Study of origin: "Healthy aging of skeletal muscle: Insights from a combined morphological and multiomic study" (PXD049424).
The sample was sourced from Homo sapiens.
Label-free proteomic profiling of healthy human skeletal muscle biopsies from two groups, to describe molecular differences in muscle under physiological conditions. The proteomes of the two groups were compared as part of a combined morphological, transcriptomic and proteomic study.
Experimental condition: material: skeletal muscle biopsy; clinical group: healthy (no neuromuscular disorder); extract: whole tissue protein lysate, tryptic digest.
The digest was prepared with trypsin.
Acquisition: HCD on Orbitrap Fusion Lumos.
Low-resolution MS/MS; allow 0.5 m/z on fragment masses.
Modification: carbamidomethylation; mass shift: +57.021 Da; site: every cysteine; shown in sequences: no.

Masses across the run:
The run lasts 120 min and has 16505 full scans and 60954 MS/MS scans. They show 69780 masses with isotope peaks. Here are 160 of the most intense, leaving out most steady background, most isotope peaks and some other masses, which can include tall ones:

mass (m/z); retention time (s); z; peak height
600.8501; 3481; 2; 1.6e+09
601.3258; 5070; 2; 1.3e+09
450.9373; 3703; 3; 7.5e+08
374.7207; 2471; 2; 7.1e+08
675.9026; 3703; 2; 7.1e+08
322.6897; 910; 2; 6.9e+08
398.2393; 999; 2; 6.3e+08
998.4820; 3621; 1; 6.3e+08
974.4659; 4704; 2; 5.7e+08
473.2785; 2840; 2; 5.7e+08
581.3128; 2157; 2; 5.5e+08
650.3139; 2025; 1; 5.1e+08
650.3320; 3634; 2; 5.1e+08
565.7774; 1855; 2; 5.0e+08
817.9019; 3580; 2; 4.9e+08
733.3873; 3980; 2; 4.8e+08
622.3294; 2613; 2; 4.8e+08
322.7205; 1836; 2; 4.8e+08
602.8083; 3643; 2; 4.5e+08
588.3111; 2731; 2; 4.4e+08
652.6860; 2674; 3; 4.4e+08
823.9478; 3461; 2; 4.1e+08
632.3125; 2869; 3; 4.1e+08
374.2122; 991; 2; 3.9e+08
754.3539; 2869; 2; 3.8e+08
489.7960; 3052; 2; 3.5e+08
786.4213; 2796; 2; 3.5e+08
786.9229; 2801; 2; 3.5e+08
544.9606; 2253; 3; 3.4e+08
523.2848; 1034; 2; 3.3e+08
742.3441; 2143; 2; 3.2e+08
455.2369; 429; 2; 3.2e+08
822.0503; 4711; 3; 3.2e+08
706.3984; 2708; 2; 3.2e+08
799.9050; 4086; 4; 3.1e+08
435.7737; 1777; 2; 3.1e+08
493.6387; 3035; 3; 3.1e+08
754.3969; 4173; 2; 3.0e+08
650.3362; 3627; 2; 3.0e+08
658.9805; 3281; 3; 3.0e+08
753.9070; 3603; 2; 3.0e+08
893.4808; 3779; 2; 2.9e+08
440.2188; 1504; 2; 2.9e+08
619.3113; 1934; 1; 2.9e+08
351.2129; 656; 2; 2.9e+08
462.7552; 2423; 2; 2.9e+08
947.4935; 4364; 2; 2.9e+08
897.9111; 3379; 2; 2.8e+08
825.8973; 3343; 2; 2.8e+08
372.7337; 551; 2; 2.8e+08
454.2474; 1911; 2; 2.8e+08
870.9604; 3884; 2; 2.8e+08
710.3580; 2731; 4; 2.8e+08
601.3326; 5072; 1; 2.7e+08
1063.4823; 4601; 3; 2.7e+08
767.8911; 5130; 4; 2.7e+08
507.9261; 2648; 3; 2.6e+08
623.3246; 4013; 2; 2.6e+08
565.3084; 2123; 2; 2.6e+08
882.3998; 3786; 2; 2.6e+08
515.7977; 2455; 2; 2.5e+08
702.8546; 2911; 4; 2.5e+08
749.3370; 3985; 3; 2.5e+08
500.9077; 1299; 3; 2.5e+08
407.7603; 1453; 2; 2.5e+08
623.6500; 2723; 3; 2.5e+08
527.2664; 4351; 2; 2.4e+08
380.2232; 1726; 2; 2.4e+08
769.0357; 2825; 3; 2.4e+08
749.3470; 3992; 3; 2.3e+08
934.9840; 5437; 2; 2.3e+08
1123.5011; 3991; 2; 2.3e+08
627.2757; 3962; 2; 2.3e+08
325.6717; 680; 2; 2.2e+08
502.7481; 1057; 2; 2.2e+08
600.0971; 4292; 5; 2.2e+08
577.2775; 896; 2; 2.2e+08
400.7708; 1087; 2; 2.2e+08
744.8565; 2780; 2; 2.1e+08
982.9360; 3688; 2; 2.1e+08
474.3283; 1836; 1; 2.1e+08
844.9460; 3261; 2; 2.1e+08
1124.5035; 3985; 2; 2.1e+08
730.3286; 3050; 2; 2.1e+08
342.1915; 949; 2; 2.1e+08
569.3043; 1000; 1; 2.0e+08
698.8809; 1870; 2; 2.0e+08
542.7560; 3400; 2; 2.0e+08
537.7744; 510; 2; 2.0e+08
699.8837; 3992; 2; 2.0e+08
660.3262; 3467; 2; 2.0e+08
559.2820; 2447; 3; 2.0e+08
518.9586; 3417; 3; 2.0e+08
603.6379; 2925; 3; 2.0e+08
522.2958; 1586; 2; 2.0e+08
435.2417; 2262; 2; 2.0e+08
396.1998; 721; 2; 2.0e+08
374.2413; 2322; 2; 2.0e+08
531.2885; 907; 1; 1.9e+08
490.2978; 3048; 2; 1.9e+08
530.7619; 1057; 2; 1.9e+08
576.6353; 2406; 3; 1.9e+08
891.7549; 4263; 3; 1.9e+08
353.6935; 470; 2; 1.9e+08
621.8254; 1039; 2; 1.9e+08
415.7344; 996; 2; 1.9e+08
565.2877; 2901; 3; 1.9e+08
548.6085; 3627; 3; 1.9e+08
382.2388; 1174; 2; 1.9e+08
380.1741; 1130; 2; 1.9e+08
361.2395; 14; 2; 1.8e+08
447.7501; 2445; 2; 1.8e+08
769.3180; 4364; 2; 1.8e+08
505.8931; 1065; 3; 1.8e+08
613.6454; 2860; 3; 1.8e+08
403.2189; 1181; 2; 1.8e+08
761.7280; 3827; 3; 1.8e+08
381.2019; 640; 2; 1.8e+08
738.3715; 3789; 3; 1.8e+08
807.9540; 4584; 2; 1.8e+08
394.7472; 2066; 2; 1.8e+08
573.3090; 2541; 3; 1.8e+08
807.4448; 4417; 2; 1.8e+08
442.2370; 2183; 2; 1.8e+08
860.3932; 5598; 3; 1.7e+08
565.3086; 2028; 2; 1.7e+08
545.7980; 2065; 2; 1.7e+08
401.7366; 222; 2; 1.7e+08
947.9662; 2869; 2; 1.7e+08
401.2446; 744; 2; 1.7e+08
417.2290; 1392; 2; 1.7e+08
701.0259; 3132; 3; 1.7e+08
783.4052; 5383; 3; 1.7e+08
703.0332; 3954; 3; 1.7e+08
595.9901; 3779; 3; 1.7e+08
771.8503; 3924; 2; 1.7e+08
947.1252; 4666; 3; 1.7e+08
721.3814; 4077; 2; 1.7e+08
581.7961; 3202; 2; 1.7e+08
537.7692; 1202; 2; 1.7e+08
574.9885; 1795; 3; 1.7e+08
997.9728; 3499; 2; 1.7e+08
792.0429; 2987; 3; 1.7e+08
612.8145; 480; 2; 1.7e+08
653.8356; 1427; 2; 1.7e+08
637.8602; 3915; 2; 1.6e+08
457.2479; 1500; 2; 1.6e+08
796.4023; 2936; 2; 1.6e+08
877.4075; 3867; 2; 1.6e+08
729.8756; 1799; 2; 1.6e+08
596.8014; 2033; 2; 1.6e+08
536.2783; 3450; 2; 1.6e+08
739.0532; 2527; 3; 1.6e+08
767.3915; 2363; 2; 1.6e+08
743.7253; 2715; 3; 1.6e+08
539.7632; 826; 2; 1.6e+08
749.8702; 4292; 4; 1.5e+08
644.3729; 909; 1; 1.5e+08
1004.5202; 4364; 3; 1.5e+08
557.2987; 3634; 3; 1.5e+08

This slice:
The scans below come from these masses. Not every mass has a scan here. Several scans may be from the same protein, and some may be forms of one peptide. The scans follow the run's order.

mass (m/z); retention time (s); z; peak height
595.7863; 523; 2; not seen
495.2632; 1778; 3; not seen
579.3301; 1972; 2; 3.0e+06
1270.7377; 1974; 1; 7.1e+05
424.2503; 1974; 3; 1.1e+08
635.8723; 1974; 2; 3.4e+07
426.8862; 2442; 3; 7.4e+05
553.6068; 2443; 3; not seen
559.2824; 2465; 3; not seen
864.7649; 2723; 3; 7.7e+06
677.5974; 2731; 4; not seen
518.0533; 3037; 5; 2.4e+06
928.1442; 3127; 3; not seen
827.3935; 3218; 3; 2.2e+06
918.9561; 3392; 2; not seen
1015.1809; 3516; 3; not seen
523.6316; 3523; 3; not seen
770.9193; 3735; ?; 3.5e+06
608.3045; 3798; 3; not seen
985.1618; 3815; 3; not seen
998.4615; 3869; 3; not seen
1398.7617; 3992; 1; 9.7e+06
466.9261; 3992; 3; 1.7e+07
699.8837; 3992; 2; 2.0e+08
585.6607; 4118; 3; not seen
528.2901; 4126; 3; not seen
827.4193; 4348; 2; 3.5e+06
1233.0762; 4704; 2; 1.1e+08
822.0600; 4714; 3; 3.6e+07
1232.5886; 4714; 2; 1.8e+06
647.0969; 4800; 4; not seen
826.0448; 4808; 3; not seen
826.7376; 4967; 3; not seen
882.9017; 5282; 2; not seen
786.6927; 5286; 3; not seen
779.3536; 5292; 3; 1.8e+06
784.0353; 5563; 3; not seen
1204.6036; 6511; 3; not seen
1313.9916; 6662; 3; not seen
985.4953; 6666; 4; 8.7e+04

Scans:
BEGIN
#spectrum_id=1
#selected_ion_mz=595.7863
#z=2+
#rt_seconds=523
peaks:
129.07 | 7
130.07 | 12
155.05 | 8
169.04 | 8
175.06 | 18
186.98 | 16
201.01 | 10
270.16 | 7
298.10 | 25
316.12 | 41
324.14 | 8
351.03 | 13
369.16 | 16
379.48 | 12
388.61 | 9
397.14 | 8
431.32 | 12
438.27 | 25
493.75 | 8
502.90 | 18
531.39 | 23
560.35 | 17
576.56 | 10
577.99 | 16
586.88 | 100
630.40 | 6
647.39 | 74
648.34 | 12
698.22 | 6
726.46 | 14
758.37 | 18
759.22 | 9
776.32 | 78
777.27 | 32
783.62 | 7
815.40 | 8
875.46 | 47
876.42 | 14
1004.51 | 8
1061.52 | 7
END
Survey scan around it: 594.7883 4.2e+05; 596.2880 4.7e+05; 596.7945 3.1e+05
What each peak is: 169.04 is b2-H2O+; 175.06 is y1+; 186.98 is b2+; 298.10 is b3-H2O+; 316.12 is b3+; 324.14 is y5++; 388.61 is y6++; 397.14 is b4-H2O+; 431.32 is y3+; 438.27 is y7++; 493.75 is y8-H2O++; 502.90 is y8++; 531.39 is y9++; 560.35 is y4+; 586.88 is parent-H2O++; 630.40 is y5-NH3+; 647.39 is y5+; 648.34 is y5+ 13C; 758.37 is y6-H2O+; 759.22 is y6-H2O+ 13C; 776.32 is y6+; 777.27 is y6+ 13C; 875.46 is y7+; 876.42 is y7+ 13C; 1004.51 is y8+; 1061.52 is y9+
Ranking:
- EGEVESEQKR | 99%

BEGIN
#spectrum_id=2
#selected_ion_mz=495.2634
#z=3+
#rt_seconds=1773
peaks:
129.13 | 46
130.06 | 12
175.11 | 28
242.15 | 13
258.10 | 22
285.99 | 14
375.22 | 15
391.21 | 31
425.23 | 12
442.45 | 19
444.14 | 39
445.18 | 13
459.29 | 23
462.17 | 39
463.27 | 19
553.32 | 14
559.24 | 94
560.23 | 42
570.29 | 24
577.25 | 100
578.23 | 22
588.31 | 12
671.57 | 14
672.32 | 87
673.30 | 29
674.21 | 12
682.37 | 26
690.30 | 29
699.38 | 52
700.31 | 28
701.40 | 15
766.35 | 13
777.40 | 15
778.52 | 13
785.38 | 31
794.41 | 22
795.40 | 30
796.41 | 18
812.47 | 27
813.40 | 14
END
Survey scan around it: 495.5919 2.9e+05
What each peak is: -
Ranking: no confident match

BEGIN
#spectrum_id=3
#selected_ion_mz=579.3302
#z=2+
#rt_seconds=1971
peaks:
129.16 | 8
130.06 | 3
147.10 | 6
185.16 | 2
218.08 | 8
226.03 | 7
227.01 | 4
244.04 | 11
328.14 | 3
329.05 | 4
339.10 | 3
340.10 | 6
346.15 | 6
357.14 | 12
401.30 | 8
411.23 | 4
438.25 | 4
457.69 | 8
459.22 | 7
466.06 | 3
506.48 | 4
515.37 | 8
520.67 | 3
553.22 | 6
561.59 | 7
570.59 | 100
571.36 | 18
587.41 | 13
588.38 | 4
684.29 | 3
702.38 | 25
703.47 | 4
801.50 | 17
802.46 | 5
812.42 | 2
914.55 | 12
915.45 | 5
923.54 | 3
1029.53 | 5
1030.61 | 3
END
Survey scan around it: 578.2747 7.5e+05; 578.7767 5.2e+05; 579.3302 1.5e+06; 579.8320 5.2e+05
What each peak is: 129.16 is y1-H2O+; 147.10 is y1+; 218.08 is y2+; 226.03 is b2-H2O+; 244.04 is b2+; 328.14 is y3-H2O+; 339.10 is b3-H2O+; 340.10 is b3-NH3+; 346.15 is y3+; 357.14 is b3+; 401.30 is y7++; 438.25 is b4-H2O+; 457.69 is y8++; 459.22 is y4+; 515.37 is y9++; 553.22 is b5-H2O+; 570.59 is parent-H2O++; 587.41 is y5+; 588.38 is y5+ 13C; 684.29 is y6-H2O+; 702.38 is y6+; 703.47 is y6+ 13C; 801.50 is y7+; 802.46 is y7+ 13C; 812.42 is b7+; 914.55 is y8+; 915.45 is y8+ 13C; 923.54 is b8-NH3+; 1029.53 is y9+; 1030.61 is y9+ 13C
Ranking:
- QDLVDKLQAK | 99%

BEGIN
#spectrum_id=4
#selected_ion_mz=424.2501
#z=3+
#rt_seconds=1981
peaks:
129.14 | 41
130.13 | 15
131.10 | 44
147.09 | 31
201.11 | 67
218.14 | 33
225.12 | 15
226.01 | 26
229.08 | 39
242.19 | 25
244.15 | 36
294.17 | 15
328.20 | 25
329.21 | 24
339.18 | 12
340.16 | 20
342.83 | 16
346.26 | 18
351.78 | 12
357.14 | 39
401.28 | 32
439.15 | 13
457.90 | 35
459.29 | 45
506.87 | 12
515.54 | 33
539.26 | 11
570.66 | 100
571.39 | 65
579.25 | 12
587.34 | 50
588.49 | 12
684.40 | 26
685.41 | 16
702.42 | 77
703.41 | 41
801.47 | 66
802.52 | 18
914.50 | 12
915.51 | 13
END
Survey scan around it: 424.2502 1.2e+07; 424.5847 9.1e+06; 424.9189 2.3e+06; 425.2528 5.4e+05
Against scan 3, this peptide measures about 113.08 Da heavier. Shared peaks include scan 3's y4+, y5+, y6+, y7+, y7++, y8+, y8++ and y9++. Moved by the same mass: that scan's b2+ to 357.14 (b3+ here).
What each peak is: 129.14 is y1-H2O+; 147.09 is y1+; 218.14 is y2+; 225.12 is b2-NH3+; 242.19 is b2+; 294.17 is y5++; 328.20 is y3-H2O+; 339.18 is b3-H2O+; 340.16 is b3-NH3+; 342.83 is b6++ or y6-H2O++; 346.26 is y3+; 351.78 is y6++; 357.14 is b3+; 401.28 is y7++; 457.90 is y8++; 459.29 is y4+; 515.54 is y9++; 579.25 is y10++; 587.34 is y5+; 588.49 is y5+ 13C; 684.40 is b6+ or y6-H2O+; 702.42 is y6+; 703.41 is y6+ 13C; 801.47 is y7+; 802.52 is y7+ 13C; 914.50 is y8+
Ranking:
- LQDLVDKLQAK | 99%

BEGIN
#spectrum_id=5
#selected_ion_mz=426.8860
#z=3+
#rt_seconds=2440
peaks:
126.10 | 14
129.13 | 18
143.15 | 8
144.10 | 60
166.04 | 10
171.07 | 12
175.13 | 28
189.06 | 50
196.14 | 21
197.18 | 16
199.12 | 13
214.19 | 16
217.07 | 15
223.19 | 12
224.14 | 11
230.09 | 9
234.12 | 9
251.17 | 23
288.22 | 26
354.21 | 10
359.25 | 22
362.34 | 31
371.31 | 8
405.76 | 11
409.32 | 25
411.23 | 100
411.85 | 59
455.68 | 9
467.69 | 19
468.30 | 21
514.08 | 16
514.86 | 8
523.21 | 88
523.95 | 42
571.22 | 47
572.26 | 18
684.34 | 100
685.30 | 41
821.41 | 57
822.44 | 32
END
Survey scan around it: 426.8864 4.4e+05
What each peak is: 175.13 is y1+; 189.06 is a2+; 199.12 is b2-H2O+; 217.07 is b2+; 288.22 is y2+; 359.25 is y3+; 411.23 is y7++; 467.69 is y8++; 571.22 is y5+; 572.26 is y5+ 13C; 684.34 is y6+; 685.30 is y6+ 13C; 821.41 is y7+; 822.44 is y7+ 13C
Ranking:
- DTQIHLDD(-h2o)ALR | 25%
- DTQLHLDD(-h2o)ALR | 25%
- DTQLHLDD(-h2o)AIR | 25%
- DTQIHLD(-h2o)DALR | 15%

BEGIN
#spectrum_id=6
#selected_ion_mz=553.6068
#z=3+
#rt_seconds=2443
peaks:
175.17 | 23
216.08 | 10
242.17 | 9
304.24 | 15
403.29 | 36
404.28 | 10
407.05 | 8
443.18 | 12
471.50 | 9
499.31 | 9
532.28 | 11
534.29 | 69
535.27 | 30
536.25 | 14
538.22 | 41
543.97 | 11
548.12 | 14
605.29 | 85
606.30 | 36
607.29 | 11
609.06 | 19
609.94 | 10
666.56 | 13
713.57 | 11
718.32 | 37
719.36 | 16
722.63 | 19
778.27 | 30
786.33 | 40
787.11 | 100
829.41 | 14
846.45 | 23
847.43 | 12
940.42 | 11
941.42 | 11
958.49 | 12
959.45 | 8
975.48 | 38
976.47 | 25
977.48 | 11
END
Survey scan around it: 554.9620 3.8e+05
What each peak is: -
Ranking: not identified

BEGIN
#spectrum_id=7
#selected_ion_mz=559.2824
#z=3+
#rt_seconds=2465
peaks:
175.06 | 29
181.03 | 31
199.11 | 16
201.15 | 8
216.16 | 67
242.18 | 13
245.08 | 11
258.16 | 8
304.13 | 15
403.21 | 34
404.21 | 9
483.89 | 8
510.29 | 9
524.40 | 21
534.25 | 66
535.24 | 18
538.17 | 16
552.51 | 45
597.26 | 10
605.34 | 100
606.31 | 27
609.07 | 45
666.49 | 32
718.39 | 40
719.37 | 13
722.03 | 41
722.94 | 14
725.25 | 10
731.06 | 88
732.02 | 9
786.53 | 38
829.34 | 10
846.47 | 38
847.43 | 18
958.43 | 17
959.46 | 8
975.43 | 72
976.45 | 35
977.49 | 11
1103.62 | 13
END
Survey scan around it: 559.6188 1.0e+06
What each peak is: 175.06 is y1+; 199.11 is b2-NH3+; 216.16 is b2+; 304.13 is y2+; 403.21 is y3+; 404.21 is y3+ 13C; 534.25 is y4+; 535.24 is y4+ 13C; 552.51 is y9++; 605.34 is y5+; 606.31 is y5+ 13C; 609.07 is y10++; 666.49 is y11++; 718.39 is y6+; 719.37 is y6+ 13C; 731.06 is y12++; 846.47 is y7+; 847.43 is y7+ 13C; 958.43 is b8+; 959.46 is b8+ 13C; 975.43 is y8+; 976.45 is y8+ 13C; 1103.62 is y9+
Ranking:
- SQEDLKEQLAMVER | 99%

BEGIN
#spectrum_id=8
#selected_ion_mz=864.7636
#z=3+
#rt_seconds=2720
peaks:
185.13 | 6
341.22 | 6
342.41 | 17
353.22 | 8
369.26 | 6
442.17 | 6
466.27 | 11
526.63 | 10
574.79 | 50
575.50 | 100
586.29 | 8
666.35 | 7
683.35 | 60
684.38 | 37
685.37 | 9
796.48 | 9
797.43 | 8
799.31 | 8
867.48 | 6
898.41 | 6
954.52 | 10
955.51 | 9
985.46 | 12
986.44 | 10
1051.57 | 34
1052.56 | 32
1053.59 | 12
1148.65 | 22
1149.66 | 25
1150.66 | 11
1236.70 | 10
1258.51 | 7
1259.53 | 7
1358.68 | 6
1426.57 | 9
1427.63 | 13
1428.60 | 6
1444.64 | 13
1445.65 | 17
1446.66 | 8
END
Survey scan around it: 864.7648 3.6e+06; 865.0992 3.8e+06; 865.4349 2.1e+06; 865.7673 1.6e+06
What each peak is: 341.22 is b4-H2O+; 342.41 is y7++; 442.17 is b5-H2O+; 526.63 is y11++; 574.79 is y12++; 586.29 is y6+; 666.35 is y7-NH3+; 683.35 is y7+; 796.48 is y8+; 867.48 is y9+; 954.52 is y10+; 1051.57 is y11+; 1148.65 is y12+; 1258.51 is b12+; 1259.53 is b12+ 13C; 1426.57 is b14-H2O+; 1427.63 is b14-NH3+; 1428.60 is b14-NH3+ 13C; 1444.64 is b14+
Ranking:
- EAGTTPAKDEEEVSPPSALPPGLGSR | 90%

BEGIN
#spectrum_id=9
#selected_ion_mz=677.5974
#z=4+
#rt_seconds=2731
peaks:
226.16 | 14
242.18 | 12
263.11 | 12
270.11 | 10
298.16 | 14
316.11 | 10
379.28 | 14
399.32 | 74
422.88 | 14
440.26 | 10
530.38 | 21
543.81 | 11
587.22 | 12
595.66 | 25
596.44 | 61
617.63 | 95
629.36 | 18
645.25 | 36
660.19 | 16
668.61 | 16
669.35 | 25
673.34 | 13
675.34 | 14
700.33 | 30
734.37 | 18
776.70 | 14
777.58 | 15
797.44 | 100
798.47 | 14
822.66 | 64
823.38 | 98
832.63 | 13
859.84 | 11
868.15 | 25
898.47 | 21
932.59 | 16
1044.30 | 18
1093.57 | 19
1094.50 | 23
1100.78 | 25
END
What each peak is: 242.18 is b2+; 270.11 is y2-H2O+; 379.28 is b3+ or y6++; 399.32 is y3-NH3+; 422.88 is y7++; 440.26 is b7++; 530.38 is y4+; 543.81 is y14+++; 629.36 is y5+; 673.34 is parent-H2O++++; 734.37 is y19+++; 822.66 is y21+++; 832.63 is b14++; 868.15 is b15++; 932.59 is b16++; 1044.30 is y18++ or y9+; 1100.78 is y19++
Ranking:
- LQHELEEAEERADIAESQVNKLR | 45%
- IQHELEEAEERADIAESQVNKLR | 45%

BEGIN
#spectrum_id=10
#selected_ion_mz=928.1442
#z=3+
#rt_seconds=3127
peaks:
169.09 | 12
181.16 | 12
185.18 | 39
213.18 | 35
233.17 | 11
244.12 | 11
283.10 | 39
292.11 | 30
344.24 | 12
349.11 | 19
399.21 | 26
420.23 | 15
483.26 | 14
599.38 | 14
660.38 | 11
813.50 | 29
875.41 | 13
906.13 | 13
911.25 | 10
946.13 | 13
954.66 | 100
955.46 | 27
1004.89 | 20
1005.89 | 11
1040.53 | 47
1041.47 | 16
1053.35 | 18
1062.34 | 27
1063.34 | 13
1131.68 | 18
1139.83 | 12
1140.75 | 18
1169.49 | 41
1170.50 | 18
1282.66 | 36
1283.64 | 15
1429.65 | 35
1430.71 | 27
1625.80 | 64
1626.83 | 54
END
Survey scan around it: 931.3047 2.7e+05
What each peak is: 185.18 is a2+; 213.18 is b2+; 244.12 is y2-H2O+; 399.21 is y3+; 599.38 is y5+; 660.38 is b6+; 813.50 is y14++; 875.41 is b8+; 906.13 is y16++; 954.66 is y17++; 1004.89 is y18++; 1040.53 is y9+; 1041.47 is y9+ 13C; 1062.34 is y19++; 1169.49 is y10+; 1170.50 is y10+ 13C; 1282.66 is y11+; 1283.64 is y11+ 13C; 1429.65 is y12+; 1430.71 is y12+ 13C; 1625.80 is y14+; 1626.83 is y14+ 13C
Ranking:
- VIYQGVNTPGQPVFLEGQQQSLHN(deam)K | 95%

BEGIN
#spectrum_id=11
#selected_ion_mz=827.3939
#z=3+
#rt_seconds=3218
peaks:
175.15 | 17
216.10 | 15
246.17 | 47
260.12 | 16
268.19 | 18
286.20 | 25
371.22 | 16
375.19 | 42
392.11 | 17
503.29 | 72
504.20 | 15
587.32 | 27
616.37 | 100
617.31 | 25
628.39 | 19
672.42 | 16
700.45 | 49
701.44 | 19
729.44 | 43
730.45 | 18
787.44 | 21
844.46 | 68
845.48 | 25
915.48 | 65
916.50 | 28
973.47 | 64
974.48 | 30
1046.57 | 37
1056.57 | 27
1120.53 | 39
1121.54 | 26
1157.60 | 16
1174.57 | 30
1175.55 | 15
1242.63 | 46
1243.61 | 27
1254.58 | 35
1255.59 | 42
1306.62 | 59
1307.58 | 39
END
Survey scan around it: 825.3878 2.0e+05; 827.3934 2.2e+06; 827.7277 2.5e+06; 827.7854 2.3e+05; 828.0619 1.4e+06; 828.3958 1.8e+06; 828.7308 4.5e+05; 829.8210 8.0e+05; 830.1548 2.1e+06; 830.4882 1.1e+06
What each peak is: 175.15 is y1+; 246.17 is y2+; 371.22 is b3+; 375.19 is y3+; 503.29 is y4+; 504.20 is y4+ 13C; 587.32 is b5+; 616.37 is y5+; 617.31 is y5+ 13C; 700.45 is b6+; 701.44 is b6+ 13C; 729.44 is y6+; 730.45 is y6+ 13C; 787.44 is b7+; 844.46 is y7+; 845.48 is y7+ 13C; 915.48 is b8+; 916.50 is b8+ 13C; 973.47 is y8+; 974.48 is y8+ 13C; 1046.57 is b9+; 1120.53 is y9+; 1121.54 is y9+ 13C; 1157.60 is b10-NH3+; 1174.57 is b10+; 1175.55 is b10+ 13C; 1306.62 is y11+; 1307.58 is y11+ 13C
Ranking:
- KLETDISQMQGEM(ox)EDILQEAR | 99%

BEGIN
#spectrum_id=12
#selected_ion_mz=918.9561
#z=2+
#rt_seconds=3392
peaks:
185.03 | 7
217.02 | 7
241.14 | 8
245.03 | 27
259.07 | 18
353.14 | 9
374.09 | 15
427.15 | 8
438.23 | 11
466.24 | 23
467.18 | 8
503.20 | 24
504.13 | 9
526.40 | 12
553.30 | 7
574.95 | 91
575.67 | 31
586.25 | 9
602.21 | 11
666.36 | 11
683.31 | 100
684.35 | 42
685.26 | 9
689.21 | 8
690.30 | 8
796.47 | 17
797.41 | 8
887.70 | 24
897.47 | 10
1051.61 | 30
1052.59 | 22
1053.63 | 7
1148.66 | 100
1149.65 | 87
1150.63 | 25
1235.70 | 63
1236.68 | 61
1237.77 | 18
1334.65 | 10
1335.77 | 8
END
Against scan 8, this peptide measures about 755.37 Da lighter. Shared peaks include that scan's y6+, y7+, y8+, y11+, y11++, y12+ and y12++. Shifted by that mass: scan 8's b12+ to 503.20 (b4+ here), b14+ to 689.21 (b6+ here).
What each peak is: 217.02 is a2+; 245.03 is b2+; 374.09 is b3+; 503.20 is b4+; 504.13 is b4+ 13C; 526.40 is y11++; 574.95 is y12++; 586.25 is y6+; 602.21 is b5+; 666.36 is y7-NH3+; 683.31 is y7+; 684.35 is y7+ 13C; 689.21 is b6+; 796.47 is y8+; 797.41 is y8+ 13C; 1051.61 is y11+; 1052.59 is y11+ 13C; 1148.66 is y12+; 1149.65 is y12+ 13C; 1235.70 is y13+; 1236.68 is y13+ 13C; 1334.65 is y14+; 1335.77 is y14+ 13C
Ranking:
- DEEEVSPPSALPPGLGSR | 99%

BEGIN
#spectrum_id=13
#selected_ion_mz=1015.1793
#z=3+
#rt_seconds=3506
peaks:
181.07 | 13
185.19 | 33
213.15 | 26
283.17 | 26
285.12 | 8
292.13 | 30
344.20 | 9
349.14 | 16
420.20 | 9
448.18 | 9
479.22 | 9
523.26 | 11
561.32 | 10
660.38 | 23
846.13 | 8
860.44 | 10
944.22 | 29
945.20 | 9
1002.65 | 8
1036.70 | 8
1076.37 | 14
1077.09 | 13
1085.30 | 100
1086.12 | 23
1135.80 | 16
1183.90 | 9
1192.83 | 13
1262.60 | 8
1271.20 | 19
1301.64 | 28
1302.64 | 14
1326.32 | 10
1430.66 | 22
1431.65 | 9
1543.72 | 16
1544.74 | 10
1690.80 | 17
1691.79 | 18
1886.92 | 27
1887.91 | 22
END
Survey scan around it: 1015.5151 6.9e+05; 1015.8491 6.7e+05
Compared with scan 10, this peptide measures about 261.11 Da heavier. Shared peaks include scan 10's b2+. Moved by the same mass: that scan's y5+ to 860.44 (y7+ here), y9+ to 1301.64 (y11+ here), y10+ to 1430.66 (y12+ here), y11+ to 1543.72 (y13+ here), y12+ to 1690.80 (y14+ here).
What each peak is: 185.19 is a2+; 213.15 is b2+; 523.26 is y4+; 561.32 is b5+; 660.38 is b6+ or y5+; 846.13 is y14++; 860.44 is y7+; 944.22 is y16++; 1036.70 is y18++; 1085.30 is y19++; 1135.80 is y20++; 1192.83 is y21++ or b22++; 1262.60 is y23-NH3++; 1301.64 is y11+; 1302.64 is y11+ 13C; 1430.66 is y12+; 1431.65 is y12+ 13C; 1543.72 is y13+; 1544.74 is y13+ 13C; 1690.80 is y14+; 1691.79 is y14+ 13C; 1886.92 is y16+; 1887.91 is y16+ 13C
Ranking:
- VIYQGVNTPGQPVFLEGQQQSLHNKDF | 99%

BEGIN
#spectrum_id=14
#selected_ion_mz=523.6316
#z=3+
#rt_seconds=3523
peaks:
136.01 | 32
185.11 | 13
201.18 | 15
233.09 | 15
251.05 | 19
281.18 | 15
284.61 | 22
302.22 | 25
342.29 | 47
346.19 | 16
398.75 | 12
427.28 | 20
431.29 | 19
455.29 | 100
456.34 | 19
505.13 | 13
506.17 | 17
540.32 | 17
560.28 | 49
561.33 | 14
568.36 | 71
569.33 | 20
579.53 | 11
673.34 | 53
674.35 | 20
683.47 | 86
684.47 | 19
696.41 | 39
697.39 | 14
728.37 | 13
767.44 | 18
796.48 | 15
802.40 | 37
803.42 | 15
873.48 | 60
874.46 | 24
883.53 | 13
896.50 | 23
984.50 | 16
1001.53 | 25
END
What each peak is: 284.61 is b5++; 302.22 is y2+; 342.29 is b3+; 427.28 is a4+; 431.29 is y3+; 455.29 is b4+; 456.34 is b4+ 13C; 540.32 is a5+; 560.28 is y4+; 561.33 is y4+ 13C; 568.36 is b5+; 569.33 is b5+ 13C; 673.34 is y5+; 674.35 is y5+ 13C; 696.41 is b6+; 697.39 is b6+ 13C; 767.44 is b7+; 802.40 is y6+; 803.42 is y6+ 13C; 873.48 is y7+; 874.46 is y7+ 13C; 896.50 is b8+; 984.50 is y8-NH3+; 1001.53 is y8+
Ranking:
- RANLLQAEIEELR(me) | 65%
- RANLLQAEIEE(me)LR | 20%

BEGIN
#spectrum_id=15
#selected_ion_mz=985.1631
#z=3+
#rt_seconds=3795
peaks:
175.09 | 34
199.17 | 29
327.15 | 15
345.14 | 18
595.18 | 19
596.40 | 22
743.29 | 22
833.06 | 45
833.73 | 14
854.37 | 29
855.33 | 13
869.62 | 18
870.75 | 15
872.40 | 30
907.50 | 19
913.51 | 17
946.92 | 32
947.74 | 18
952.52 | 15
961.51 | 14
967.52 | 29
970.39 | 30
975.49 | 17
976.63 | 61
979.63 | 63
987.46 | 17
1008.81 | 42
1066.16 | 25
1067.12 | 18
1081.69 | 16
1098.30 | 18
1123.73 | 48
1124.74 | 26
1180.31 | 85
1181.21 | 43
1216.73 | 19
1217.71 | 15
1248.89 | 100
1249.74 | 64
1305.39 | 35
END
What each peak is: 175.09 is y1+; 199.17 is b2-H2O+; 327.15 is b3-H2O+; 345.14 is b3+; 595.18 is b5+; 833.06 is y21+++; 869.62 is b15++; 913.51 is y23+++; 946.92 is y24+++; 975.49 is y8+; 1008.81 is y17++; 1066.16 is y18++; 1123.73 is y19++; 1180.31 is y20++; 1216.73 is y10+; 1217.71 is y10+ 13C; 1248.89 is y21++; 1305.39 is y22++
Ranking:
- DTQIHLDDALRSQEDLKEQLAMVER | 45%
- DTQLHLDDALRSQEDLKEQLAMVER | 45%

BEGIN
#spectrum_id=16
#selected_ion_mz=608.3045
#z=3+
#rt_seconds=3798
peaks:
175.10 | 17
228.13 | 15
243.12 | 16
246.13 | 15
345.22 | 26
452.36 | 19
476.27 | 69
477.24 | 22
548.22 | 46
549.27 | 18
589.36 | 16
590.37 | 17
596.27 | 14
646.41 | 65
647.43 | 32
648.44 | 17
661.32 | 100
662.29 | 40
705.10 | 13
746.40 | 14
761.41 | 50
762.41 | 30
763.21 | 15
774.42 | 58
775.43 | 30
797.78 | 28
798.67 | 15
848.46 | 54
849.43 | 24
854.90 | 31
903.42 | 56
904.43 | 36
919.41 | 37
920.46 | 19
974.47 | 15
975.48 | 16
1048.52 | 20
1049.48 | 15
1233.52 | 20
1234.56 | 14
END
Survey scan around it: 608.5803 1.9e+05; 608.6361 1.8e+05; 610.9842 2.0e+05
What each peak is: 175.10 is y1+; 228.13 is y2-H2O+; 246.13 is y2+; 345.22 is y3+; 452.36 is b7++; 476.27 is y4+; 477.24 is y4+ 13C; 548.22 is b4+; 549.27 is b4+ 13C; 589.36 is y5+; 646.41 is y6+; 647.43 is y6+ 13C; 661.32 is b5+; 662.29 is b5+ 13C; 746.40 is a6+; 761.41 is y7+; 762.41 is y7+ 13C; 774.42 is b6+; 775.43 is b6+ 13C; 848.46 is y8+; 849.43 is y8+ 13C; 903.42 is b7+; 904.43 is b7+ 13C; 919.41 is y9+; 920.46 is y9+ 13C; 974.47 is b8+; 1048.52 is y10+; 1049.48 is y10+ 13C; 1233.52 is b11+; 1234.56 is b11+ 13C
Ranking:
- RFDEILEASDGIMVAR picked at isotope +1 | 45%
- R(cit)FDEILEASDGIMVAR | 10%

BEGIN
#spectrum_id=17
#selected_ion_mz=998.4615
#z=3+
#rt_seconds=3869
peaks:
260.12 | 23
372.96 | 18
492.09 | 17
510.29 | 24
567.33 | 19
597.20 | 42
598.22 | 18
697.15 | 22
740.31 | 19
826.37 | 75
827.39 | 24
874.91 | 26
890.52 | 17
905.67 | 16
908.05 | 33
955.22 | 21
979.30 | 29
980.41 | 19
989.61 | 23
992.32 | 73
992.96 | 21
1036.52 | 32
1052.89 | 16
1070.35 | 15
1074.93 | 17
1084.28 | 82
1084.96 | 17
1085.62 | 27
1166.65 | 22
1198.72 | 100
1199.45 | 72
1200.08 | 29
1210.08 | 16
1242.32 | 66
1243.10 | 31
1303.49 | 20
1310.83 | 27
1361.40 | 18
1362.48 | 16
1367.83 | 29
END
What each peak is: -
Ranking: no confident match

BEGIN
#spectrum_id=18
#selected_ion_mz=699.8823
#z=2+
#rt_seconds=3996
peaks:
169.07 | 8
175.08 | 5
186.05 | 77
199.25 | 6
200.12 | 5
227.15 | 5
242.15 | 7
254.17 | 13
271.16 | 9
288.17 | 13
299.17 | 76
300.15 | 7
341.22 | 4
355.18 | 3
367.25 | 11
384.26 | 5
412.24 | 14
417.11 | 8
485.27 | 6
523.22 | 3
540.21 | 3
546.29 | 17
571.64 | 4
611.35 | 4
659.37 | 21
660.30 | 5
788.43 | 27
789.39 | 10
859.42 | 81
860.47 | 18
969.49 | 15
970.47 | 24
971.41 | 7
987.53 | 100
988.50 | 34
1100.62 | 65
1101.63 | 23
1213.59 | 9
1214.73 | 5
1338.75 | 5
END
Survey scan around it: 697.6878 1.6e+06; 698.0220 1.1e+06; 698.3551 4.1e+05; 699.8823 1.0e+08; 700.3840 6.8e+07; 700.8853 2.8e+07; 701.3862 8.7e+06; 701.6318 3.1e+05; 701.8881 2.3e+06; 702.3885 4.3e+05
What each peak is: 169.07 is b2-NH3+; 175.08 is y1+; 186.05 is b2+; 271.16 is a3+ or y2-NH3+; 288.17 is y2+; 299.17 is b3+; 384.26 is a4+; 412.24 is b4+; 417.11 is y3+; 485.27 is y8-H2O++; 523.22 is b5-NH3+; 540.21 is b5+; 546.29 is y4+; 611.35 is b6+; 659.37 is y5+; 660.30 is y5+ 13C; 788.43 is y6+; 789.39 is y6+ 13C; 859.42 is y7+; 860.47 is y7+ 13C; 969.49 is y8-H2O+; 970.47 is y8-NH3+; 971.41 is y8-NH3+ 13C; 987.53 is y8+; 988.50 is y8+ 13C; 1100.62 is y9+; 1101.63 is y9+ 13C; 1213.59 is y10+; 1214.73 is y10+ 13C
Ranking:
- ANLLQAEIEELR | 99%

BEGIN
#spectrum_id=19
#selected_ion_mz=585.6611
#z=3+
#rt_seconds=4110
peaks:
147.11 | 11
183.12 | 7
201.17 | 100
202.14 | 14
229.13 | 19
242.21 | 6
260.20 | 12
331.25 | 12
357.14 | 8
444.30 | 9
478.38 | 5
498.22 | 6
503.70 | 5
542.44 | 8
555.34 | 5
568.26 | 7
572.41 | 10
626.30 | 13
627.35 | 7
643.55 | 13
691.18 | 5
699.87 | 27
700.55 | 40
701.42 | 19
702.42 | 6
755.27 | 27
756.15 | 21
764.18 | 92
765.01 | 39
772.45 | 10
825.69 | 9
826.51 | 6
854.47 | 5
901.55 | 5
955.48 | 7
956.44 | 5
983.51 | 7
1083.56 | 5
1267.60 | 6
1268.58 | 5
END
What each peak is: 147.11 is y1+; 201.17 is a2+; 229.13 is b2+; 242.21 is y2-H2O+; 260.20 is y2+; 331.25 is y3+; 357.14 is b3+; 444.30 is y4+; 555.34 is y5-NH3+; 572.41 is y5+; 626.30 is b5+; 643.55 is y11++; 699.87 is y12++; 701.42 is y6+; 702.42 is y6+ 13C; 764.18 is y13++; 772.45 is y7+; 854.47 is b7+; 901.55 is y8+; 983.51 is b8+; 1267.60 is y11-H2O+; 1268.58 is y11-H2O+ 13C
Ranking:
- DLQLRLDEAEQLALK | 99%

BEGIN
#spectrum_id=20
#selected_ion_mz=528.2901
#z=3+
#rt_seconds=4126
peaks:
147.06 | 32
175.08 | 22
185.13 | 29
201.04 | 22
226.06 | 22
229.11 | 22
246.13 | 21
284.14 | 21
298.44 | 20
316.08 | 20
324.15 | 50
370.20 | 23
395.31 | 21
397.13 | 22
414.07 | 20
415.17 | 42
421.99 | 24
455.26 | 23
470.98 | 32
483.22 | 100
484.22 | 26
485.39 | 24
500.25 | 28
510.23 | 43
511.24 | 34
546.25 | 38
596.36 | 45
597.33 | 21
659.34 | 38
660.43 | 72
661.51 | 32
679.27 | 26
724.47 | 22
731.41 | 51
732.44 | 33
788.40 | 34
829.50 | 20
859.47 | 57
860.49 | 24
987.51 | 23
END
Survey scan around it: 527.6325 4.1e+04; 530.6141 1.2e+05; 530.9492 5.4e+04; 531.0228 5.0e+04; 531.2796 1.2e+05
Relative to scan 18, this peptide measures about 184.10 Da heavier. The peaks in common include that scan's y1+, y4+, y5+, y6+, y7+ and y8+. Shifted by that mass: that scan's b2+ to 370.20 (b3+ here), b3+ to 483.22 (b4+ here), b4+ to 596.36 (b5+ here), b5+ to 724.47 (b6+ here).
What each peak is: 175.08 is y1+; 185.13 is b1+; 370.20 is b3+; 455.26 is a4+; 483.22 is b4+; 484.22 is b4+ 13C; 510.23 is b9-H2O++; 546.25 is y4+; 596.36 is b5+; 597.33 is b5+ 13C; 659.34 is y5+; 724.47 is b6+; 788.40 is y6+; 859.47 is y7+; 860.49 is y7+ 13C; 987.51 is y8+
Ranking:
- (fo)-RANLLQAEIEELR | 85%

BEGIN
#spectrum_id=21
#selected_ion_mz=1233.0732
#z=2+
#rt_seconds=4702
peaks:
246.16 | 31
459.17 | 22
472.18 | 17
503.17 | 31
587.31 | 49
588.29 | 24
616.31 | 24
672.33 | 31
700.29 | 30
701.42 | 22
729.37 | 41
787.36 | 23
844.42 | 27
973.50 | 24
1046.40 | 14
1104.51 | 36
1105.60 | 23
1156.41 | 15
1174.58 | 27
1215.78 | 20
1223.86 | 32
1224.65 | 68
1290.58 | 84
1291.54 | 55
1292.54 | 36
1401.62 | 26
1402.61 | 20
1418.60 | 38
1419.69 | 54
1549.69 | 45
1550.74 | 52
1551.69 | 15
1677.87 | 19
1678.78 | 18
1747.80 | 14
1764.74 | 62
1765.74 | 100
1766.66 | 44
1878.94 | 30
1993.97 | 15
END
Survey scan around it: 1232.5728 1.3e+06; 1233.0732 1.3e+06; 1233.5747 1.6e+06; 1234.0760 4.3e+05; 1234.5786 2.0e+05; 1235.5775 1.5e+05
Against scan 11, the neutral mass is about 15.03 Da lighter. Shared peaks include scan 11's b7+, b9+, y2+, y4+, y5+, y6+, y7+ and y8+.
What each peak is: 246.16 is y2+; 472.18 is b4+; 503.17 is y4+; 587.31 is b5+; 588.29 is b5+ 13C; 616.31 is y5+; 672.33 is a6+ or b12-H2O++; 700.29 is b6+; 729.37 is y6+; 787.36 is b7+; 844.42 is y7+; 973.50 is y8+; 1046.40 is b9+; 1104.51 is y9+; 1105.60 is y9+ 13C; 1223.86 is parent-H2O++; 1290.58 is y11+; 1291.54 is y11+ 13C; 1401.62 is y12-H2O+; 1419.69 is y12+; 1550.74 is y13+; 1551.69 is y13+ 13C; 1747.80 is y15-H2O+; 1765.74 is y15+; 1766.66 is y15+ 13C; 1878.94 is y16+; 1993.97 is y17+
Ranking:
- KLETDISQMQ(deam)GEMEDILQEAR | 60%
- KLETDISQMQGEMEDILQEAR picked at isotope +1 | 15%
- KLETDISQ(deam)MQGEMEDILQEAR | 10%

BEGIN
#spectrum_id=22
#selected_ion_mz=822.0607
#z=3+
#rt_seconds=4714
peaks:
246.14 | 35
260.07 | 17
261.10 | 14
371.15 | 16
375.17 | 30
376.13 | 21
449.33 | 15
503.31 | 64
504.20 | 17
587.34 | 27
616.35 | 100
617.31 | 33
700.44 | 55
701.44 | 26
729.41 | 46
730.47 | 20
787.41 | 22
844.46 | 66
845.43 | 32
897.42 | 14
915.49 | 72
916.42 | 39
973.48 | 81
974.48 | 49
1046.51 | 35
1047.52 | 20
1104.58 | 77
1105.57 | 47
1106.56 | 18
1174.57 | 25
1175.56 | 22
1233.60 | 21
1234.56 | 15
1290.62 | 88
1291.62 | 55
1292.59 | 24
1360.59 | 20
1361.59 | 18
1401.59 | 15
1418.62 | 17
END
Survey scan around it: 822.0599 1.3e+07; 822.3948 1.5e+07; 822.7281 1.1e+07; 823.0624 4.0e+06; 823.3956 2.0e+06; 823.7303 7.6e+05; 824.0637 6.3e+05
Relative to scan 11, this peptide measures about 16.00 Da lighter. Shared peaks include that scan's b10+, y2+, y3+, y4+, y5+, y6+, y7+ and y8+. Shifted by that mass: that scan's y9+ to 1104.58, y11+ to 1290.62.
What each peak is: 246.14 is y2+; 371.15 is b3+; 375.17 is y3+; 449.33 is b8-H2O++; 503.31 is y4+; 504.20 is y4+ 13C; 587.34 is b5+; 616.35 is y5+; 700.44 is b6+; 701.44 is b6+ 13C; 729.41 is y6+; 730.47 is y6+ 13C; 787.41 is b7+; 844.46 is y7+; 845.43 is y7+ 13C; 897.42 is b8-H2O+; 915.49 is b8+; 916.42 is b8+ 13C; 973.48 is y8+; 974.48 is y8+ 13C; 1046.51 is b9+; 1104.58 is y9+; 1105.57 is y9+ 13C; 1174.57 is b10+; 1175.56 is b10+ 13C; 1233.60 is y10+; 1234.56 is y10+ 13C; 1290.62 is y11+; 1291.62 is y11+ 13C; 1360.59 is b12+; 1361.59 is b12+ 13C; 1401.59 is y12-NH3+; 1418.62 is y12+
Ranking:
- KLETDISQMQGEMEDILQEAR | 99%

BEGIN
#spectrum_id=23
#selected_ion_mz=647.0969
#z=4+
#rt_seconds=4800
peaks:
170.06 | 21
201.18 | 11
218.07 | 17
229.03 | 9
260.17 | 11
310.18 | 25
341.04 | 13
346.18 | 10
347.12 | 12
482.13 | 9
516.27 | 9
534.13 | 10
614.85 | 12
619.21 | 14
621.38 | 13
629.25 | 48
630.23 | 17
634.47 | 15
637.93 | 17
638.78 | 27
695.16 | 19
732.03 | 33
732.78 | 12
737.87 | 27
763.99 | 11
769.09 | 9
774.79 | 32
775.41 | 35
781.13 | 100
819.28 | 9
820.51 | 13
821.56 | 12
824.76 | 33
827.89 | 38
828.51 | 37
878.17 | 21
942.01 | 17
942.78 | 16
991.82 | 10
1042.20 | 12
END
What each peak is: 218.07 is a2+; 229.03 is b2-NH3+; 260.17 is y2+; 347.12 is a3+; 629.25 is b16+++; 634.47 is y11-H2O++; 695.16 is y18+++; 737.87 is y19+++; 763.99 is y13++; 781.13 is y20+++; 820.51 is y14++; 824.76 is y21+++; 878.17 is y15++; 942.01 is y16++; 991.82 is y17++; 1042.20 is y18++
Ranking:
- NMEQTVKDLQLRLDEAEQLALK | 99%

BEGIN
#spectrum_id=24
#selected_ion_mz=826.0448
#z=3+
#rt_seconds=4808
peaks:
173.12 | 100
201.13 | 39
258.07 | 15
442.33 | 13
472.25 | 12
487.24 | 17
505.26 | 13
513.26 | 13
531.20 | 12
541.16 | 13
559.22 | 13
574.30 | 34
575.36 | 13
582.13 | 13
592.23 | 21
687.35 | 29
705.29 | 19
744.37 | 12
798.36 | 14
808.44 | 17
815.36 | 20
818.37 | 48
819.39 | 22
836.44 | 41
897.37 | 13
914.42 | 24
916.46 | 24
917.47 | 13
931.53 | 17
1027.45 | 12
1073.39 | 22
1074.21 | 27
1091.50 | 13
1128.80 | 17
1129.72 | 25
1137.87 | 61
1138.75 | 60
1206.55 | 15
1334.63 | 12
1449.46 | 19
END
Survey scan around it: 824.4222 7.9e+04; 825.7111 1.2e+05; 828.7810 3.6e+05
What each peak is: -
Ranking: none found

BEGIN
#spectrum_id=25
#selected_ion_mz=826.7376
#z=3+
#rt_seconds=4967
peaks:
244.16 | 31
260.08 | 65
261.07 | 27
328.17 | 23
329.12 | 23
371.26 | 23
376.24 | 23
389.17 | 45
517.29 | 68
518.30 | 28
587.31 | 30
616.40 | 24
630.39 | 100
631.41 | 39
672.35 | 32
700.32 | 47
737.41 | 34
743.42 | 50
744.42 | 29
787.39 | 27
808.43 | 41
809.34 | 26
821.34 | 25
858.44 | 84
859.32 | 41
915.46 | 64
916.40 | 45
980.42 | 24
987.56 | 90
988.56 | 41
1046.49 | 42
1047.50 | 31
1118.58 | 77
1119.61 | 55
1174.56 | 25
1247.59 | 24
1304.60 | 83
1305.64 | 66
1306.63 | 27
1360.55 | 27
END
Relative to scan 22, the neutral mass is about 14.03 Da heavier. Shared peaks include that scan's b3+, b5+, b6+, b7+, b8+, b9+, b10+ and b12+. Shifted by that mass: scan 22's y2+ to 260.08, y3+ to 389.17, y4+ to 517.29, y5+ to 630.39, y6+ to 743.42.
What each peak is: 260.08 is y2+; 371.26 is b3+; 389.17 is y3+; 517.29 is y4+; 518.30 is y4+ 13C; 587.31 is b5+; 616.40 is b11++; 630.39 is y5+; 631.41 is y5+ 13C; 700.32 is b6+; 737.41 is b13-H2O++; 743.42 is y6+; 744.42 is y6+ 13C; 787.39 is b7+; 858.44 is y7+; 859.32 is y7+ 13C; 915.46 is b8+; 916.40 is b8+ 13C; 987.56 is y8+; 988.56 is y8+ 13C; 1046.49 is b9+; 1047.50 is b9+ 13C; 1118.58 is y9+; 1119.61 is y9+ 13C; 1174.56 is b10+; 1247.59 is y10+; 1304.60 is y11+; 1305.64 is y11+ 13C; 1360.55 is b12+
Ranking:
- KLETDISQMQGEMEDILQEAR(me) | 55%
- KLETDISQMQGEMEDILQE(me)AR | 35%

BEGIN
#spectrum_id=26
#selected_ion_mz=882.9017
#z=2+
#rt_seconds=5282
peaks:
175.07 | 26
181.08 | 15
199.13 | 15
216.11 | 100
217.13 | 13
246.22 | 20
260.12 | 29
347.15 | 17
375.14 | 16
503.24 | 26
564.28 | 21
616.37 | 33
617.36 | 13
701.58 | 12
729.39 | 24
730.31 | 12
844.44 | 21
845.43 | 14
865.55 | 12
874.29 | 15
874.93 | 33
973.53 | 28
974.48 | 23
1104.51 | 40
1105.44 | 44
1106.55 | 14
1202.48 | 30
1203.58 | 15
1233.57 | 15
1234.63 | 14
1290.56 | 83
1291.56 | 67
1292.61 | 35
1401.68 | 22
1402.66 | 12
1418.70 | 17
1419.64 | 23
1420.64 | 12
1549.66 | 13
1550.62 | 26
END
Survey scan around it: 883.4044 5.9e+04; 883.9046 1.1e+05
Relative to scan 22, this peptide measures about 699.37 Da lighter. Shared peaks include that scan's y5+, y6+, y7+, y8+, y9+, y10+, y11+ and y12+. Shifted by that mass: that scan's b8+ to 216.11 (b2+ here), b9+ to 347.15 (b3+ here).
What each peak is: 175.07 is y1+; 199.13 is b2-NH3+; 216.11 is b2+; 246.22 is y2+; 347.15 is b3+; 375.14 is y3+; 503.24 is y4+; 616.37 is y5+; 617.36 is y5+ 13C; 729.39 is y6+; 730.31 is y6+ 13C; 844.44 is y7+; 845.43 is y7+ 13C; 973.53 is y8+; 1104.51 is y9+; 1233.57 is y10+; 1234.63 is y10+ 13C; 1290.56 is y11+; 1291.56 is y11+ 13C; 1401.68 is y12-NH3+; 1402.66 is y12-NH3+ 13C; 1418.70 is y12+; 1549.66 is y13+
Ranking:
- SQMQGEMEDILQEAR | 99%

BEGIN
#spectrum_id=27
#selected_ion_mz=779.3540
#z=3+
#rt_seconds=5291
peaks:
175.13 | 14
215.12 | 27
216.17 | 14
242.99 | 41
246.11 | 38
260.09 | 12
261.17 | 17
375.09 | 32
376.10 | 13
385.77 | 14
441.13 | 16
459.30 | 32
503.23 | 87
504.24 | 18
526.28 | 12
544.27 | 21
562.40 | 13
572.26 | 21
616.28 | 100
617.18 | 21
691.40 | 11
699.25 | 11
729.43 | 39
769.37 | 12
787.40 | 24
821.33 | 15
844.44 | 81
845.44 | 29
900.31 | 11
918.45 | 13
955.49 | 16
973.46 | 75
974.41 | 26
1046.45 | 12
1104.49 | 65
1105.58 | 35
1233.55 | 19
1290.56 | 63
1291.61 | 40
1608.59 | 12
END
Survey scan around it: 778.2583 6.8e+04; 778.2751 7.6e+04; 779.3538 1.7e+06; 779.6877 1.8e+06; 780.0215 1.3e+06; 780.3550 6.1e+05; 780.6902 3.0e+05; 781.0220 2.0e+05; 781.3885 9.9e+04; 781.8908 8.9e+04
Against scan 22, this peptide measures about 128.12 Da lighter. Shared peaks include that scan's y4+, y5+, y6+, y7+, y8+, y9+, y10+ and y11+. Moved by the same mass: scan 22's b3+ to 242.99 (b2+ here), b5+ to 459.30 (b4+ here), b6+ to 572.26 (b5+ here), b8+ to 787.40 (b7+ here), b9+ to 918.45 (b8+ here).
What each peak is: 175.13 is y1+; 215.12 is a2+; 242.99 is b2+; 246.11 is y2+; 375.09 is y3+; 441.13 is b4-H2O+; 459.30 is b4+; 503.23 is y4+; 504.24 is y4+ 13C; 544.27 is a5+; 572.26 is b5+; 616.28 is y5+; 617.18 is y5+ 13C; 729.43 is y6+; 769.37 is b7-H2O+; 787.40 is b7+; 844.44 is y7+; 845.44 is y7+ 13C; 900.31 is b8-H2O+; 918.45 is b8+; 955.49 is y8-H2O+; 973.46 is y8+; 974.41 is y8+ 13C; 1046.45 is b9+; 1104.49 is y9+; 1105.58 is y9+ 13C; 1233.55 is y10+; 1290.56 is y11+; 1291.61 is y11+ 13C
Ranking:
- LETDISQMQGEMEDILQEAR | 90%

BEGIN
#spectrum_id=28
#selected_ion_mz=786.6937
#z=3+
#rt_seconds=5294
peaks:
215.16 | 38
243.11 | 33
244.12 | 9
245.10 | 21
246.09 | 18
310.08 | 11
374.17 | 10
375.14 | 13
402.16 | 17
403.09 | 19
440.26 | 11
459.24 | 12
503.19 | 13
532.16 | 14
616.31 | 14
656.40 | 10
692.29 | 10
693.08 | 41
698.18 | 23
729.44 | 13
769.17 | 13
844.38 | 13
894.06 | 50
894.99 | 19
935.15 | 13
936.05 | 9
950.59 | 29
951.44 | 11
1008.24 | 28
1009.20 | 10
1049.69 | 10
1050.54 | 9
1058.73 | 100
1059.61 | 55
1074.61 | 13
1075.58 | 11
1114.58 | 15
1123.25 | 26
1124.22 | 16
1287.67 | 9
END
Compared with scan 27, the neutral mass is about 22.02 Da heavier. The peaks in common include scan 27's b2+, b4+, y2+, y3+, y4+, y5+, y6+ and y7+.
What each peak is: 215.16 is a2+; 243.11 is b2+; 246.09 is y2+; 375.14 is y3+; 459.24 is b4+; 503.19 is y4+; 616.31 is y5+; 693.08 is b12++; 729.44 is y6+; 844.38 is y7+; 894.06 is y15++; 950.59 is y16++; 1008.24 is y17++; 1058.73 is y18++; 1123.25 is y19++
Ranking:
- LETDISQMQGEMEDILQEAR plus a sodium ion in place of a proton (+21.982 Da), site not determined | 90%

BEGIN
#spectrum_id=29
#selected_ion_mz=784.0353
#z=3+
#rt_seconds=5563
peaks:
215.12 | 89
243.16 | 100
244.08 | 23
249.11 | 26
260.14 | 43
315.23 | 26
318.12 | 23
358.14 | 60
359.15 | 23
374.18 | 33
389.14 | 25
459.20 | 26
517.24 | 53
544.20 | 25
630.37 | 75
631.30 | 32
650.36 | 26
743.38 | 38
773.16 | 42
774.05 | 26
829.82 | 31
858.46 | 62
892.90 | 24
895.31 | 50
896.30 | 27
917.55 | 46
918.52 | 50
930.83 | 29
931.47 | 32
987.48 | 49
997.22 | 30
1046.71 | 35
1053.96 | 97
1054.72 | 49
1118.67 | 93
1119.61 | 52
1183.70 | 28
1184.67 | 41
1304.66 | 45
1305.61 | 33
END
Against scan 27, this peptide measures about 14.04 Da heavier. The peaks in common include that scan's b2+, b4+ and b8+. Shifted by that mass: that scan's y2+ to 260.14, y3+ to 389.14, y4+ to 517.24, y5+ to 630.37, y6+ to 743.38.
What each peak is: 215.12 is a2+; 243.16 is b2+; 260.14 is y2+; 389.14 is y3+; 459.20 is b4+; 517.24 is y4+; 630.37 is y5+; 631.30 is y5+ 13C; 743.38 is y6+; 858.46 is y7+; 917.55 is b16++; 918.52 is b8+; 987.48 is y8+; 1118.67 is y9+; 1119.61 is y9+ 13C; 1304.66 is y11+; 1305.61 is y11+ 13C
Ranking:
- LETDISQMQGEMEDILQEAR(me) | 55%
- LETDISQMQGEMEDILQE(me)AR | 35%

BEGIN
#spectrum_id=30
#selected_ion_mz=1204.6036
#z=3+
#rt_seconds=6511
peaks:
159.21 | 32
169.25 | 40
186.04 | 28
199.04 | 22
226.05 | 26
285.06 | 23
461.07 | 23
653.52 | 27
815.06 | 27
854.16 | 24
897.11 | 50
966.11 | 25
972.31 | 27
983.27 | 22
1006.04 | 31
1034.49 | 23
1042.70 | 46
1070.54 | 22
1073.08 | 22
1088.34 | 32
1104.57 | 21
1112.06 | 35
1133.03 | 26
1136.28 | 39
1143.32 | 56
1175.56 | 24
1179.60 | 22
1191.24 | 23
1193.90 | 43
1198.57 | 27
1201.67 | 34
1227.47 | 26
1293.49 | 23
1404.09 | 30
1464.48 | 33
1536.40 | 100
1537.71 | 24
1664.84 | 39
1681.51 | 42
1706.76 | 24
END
What each peak is: -
Ranking: not identified

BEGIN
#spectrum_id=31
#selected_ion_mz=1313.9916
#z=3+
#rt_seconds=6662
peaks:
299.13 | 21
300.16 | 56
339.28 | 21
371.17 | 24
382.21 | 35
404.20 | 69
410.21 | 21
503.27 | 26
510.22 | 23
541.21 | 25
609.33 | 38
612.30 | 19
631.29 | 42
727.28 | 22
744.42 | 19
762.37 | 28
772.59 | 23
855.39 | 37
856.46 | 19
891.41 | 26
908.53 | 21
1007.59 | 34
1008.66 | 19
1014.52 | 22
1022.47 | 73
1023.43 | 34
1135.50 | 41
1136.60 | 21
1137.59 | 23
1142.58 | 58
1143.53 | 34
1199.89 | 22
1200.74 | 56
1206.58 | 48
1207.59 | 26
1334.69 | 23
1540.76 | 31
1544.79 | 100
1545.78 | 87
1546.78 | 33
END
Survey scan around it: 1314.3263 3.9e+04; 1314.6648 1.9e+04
What each peak is: 300.16 is b3+; 371.17 is a4+; 404.20 is y4+; 503.27 is y5+; 631.29 is y7+; 744.42 is y8-H2O+; 762.37 is y8+; 891.41 is y9+; 908.53 is b9+; 1007.59 is b10+; 1008.66 is b10+ 13C; 1022.47 is y10+; 1023.43 is y10+ 13C; 1135.50 is y11+; 1136.60 is y11+ 13C; 1142.58 is a11+ or y22-H2O++; 1199.89 is y23++; 1206.58 is y12+; 1207.59 is y12+ 13C; 1334.69 is y13+; 1540.76 is b14+; 1544.79 is y15+; 1545.78 is y15+ 13C
Ranking:
- AIDVPGQVQVYELQPSNLEADQPLQAIMEMGAVAADK picked at isotope +1 | 85%

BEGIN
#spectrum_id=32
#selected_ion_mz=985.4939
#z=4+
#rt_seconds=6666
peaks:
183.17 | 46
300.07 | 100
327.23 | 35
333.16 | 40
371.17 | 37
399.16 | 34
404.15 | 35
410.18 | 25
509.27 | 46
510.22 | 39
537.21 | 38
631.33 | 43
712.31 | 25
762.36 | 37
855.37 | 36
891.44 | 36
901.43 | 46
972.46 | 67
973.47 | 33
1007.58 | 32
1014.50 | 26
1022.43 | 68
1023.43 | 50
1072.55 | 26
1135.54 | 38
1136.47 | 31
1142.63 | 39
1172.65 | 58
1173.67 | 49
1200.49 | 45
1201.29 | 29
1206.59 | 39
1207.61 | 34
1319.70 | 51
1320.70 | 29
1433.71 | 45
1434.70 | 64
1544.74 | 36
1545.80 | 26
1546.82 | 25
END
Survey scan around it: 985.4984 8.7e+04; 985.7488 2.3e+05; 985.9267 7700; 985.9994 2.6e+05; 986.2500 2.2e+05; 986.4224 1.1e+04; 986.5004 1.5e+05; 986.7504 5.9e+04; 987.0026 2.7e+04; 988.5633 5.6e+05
What each peak is: 300.07 is b3+; 333.16 is y3+; 399.16 is b4+; 404.15 is y4+; 631.33 is y7+; 762.36 is y8+; 891.44 is y9+; 1007.58 is b10+; 1022.43 is y10+; 1023.43 is y10+ 13C; 1135.54 is y11+; 1136.47 is y11+ 13C; 1200.49 is y23++; 1206.59 is y12+; 1207.61 is y12+ 13C; 1544.74 is y15+; 1545.80 is y15+ 13C
Ranking:
- AIDVPGQVQVYELQPSNLEADQPLQAIMEMGAVAADK | 90%

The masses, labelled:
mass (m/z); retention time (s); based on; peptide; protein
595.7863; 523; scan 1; EGEVESEQKR; MYH2 (or a close relative)
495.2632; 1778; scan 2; unassigned; -
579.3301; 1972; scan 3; QDLVDKLQAK; MYH2 (or a close relative)
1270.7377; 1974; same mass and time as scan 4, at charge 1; LQDLVDKLQAK; MYH2 (or a close relative)
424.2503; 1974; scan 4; LQDLVDKLQAK; MYH2 (or a close relative)
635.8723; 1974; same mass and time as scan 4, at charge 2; LQDLVDKLQAK; MYH2 (or a close relative)
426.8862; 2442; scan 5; DTQIHLDD(-h2o)ALR (site uncertain); MYH2 (or a close relative)
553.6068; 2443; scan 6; unassigned; -
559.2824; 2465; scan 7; SQEDLKEQLAMVER; MYH2 (or a close relative)
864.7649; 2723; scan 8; EAGTTPAKDEEEVSPPSALPPGLGSR; MYBPC1 (or a close relative)
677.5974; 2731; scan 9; LQHELEEAEERADIAESQVNKLR (I or L uncertain); MYH2 (or a close relative)
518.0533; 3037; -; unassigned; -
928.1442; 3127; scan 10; VIYQGVNTPGQPVFLEGQQQSLHN(deam)K; MYBPC1 (or a close relative)
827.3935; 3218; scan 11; KLETDISQMQGEM(ox)EDILQEAR; MYH2
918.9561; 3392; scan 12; DEEEVSPPSALPPGLGSR; MYBPC1 (or a close relative)
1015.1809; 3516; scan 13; VIYQGVNTPGQPVFLEGQQQSLHNKDF; MYBPC1 (or a close relative)
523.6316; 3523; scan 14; RANLLQAEIEELR(me) (site uncertain); MYH2 (or a close relative)
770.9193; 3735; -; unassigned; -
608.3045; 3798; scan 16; RFDEILEASDGIMVAR picked at isotope +1 (only a guess); PKM, if the peptide is right
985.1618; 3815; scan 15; DTQIHLDDALRSQEDLKEQLAMVER (I or L uncertain); MYH2 (or a close relative)
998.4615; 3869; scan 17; unassigned; -
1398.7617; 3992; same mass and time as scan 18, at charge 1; ANLLQAEIEELR; MYH2 (or a close relative)
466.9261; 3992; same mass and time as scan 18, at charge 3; ANLLQAEIEELR; MYH2 (or a close relative)
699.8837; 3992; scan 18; ANLLQAEIEELR; MYH2 (or a close relative)
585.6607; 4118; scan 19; DLQLRLDEAEQLALK; MYH2 (or a close relative)
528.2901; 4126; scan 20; (fo)-RANLLQAEIEELR; MYH2 (or a close relative)
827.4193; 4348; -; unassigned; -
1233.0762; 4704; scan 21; KLETDISQMQ(deam)GEMEDILQEAR (modification uncertain); MYH2
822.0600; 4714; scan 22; KLETDISQMQGEMEDILQEAR; MYH2
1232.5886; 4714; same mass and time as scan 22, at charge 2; KLETDISQMQGEMEDILQEAR; MYH2
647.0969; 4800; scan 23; NMEQTVKDLQLRLDEAEQLALK; MYH2 (or a close relative)
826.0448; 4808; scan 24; unassigned; -
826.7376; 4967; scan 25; KLETDISQMQGEMEDILQEAR(me) (site uncertain); MYH2
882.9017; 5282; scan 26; SQMQGEMEDILQEAR; MYH2
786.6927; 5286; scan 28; LETDISQMQGEMEDILQEAR + a sodium ion in place of a proton (+21.982 Da) (site open); MYH2
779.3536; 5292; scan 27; LETDISQMQGEMEDILQEAR; MYH2
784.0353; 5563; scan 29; LETDISQMQGEMEDILQEAR(me) (site uncertain); MYH2
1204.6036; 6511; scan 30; unassigned; -
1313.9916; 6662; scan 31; AIDVPGQVQVYELQPSNLEADQPLQAIMEMGAVAADK picked at isotope +1; BAG3
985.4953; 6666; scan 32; AIDVPGQVQVYELQPSNLEADQPLQAIMEMGAVAADK; BAG3

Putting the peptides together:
- Scans 1, 3, 4, 5, 7, 9, 11, 14, 15, 18, 19, 20, 21, 22, 23, 25, 26, 27, 28 and 29: 14 peptides of Myosin-2 (MYH2, Q9UKX2). These scans cover residues 1658-1695, 1735-1755, 1791-1812, 1829-1838, 1870-1880 and 1905-1927 of its 1941 residues. 11 of the peptides could also come from a close relative.
- Scans 8, 10, 12 and 13: 4 peptides of Isoform 4 of Myosin-binding protein C, slow-type (MYBPC1, Q00872-4). These scans cover residues 27-52 and 1145-1171 of its 1171 residues. Each could also come from a close relative.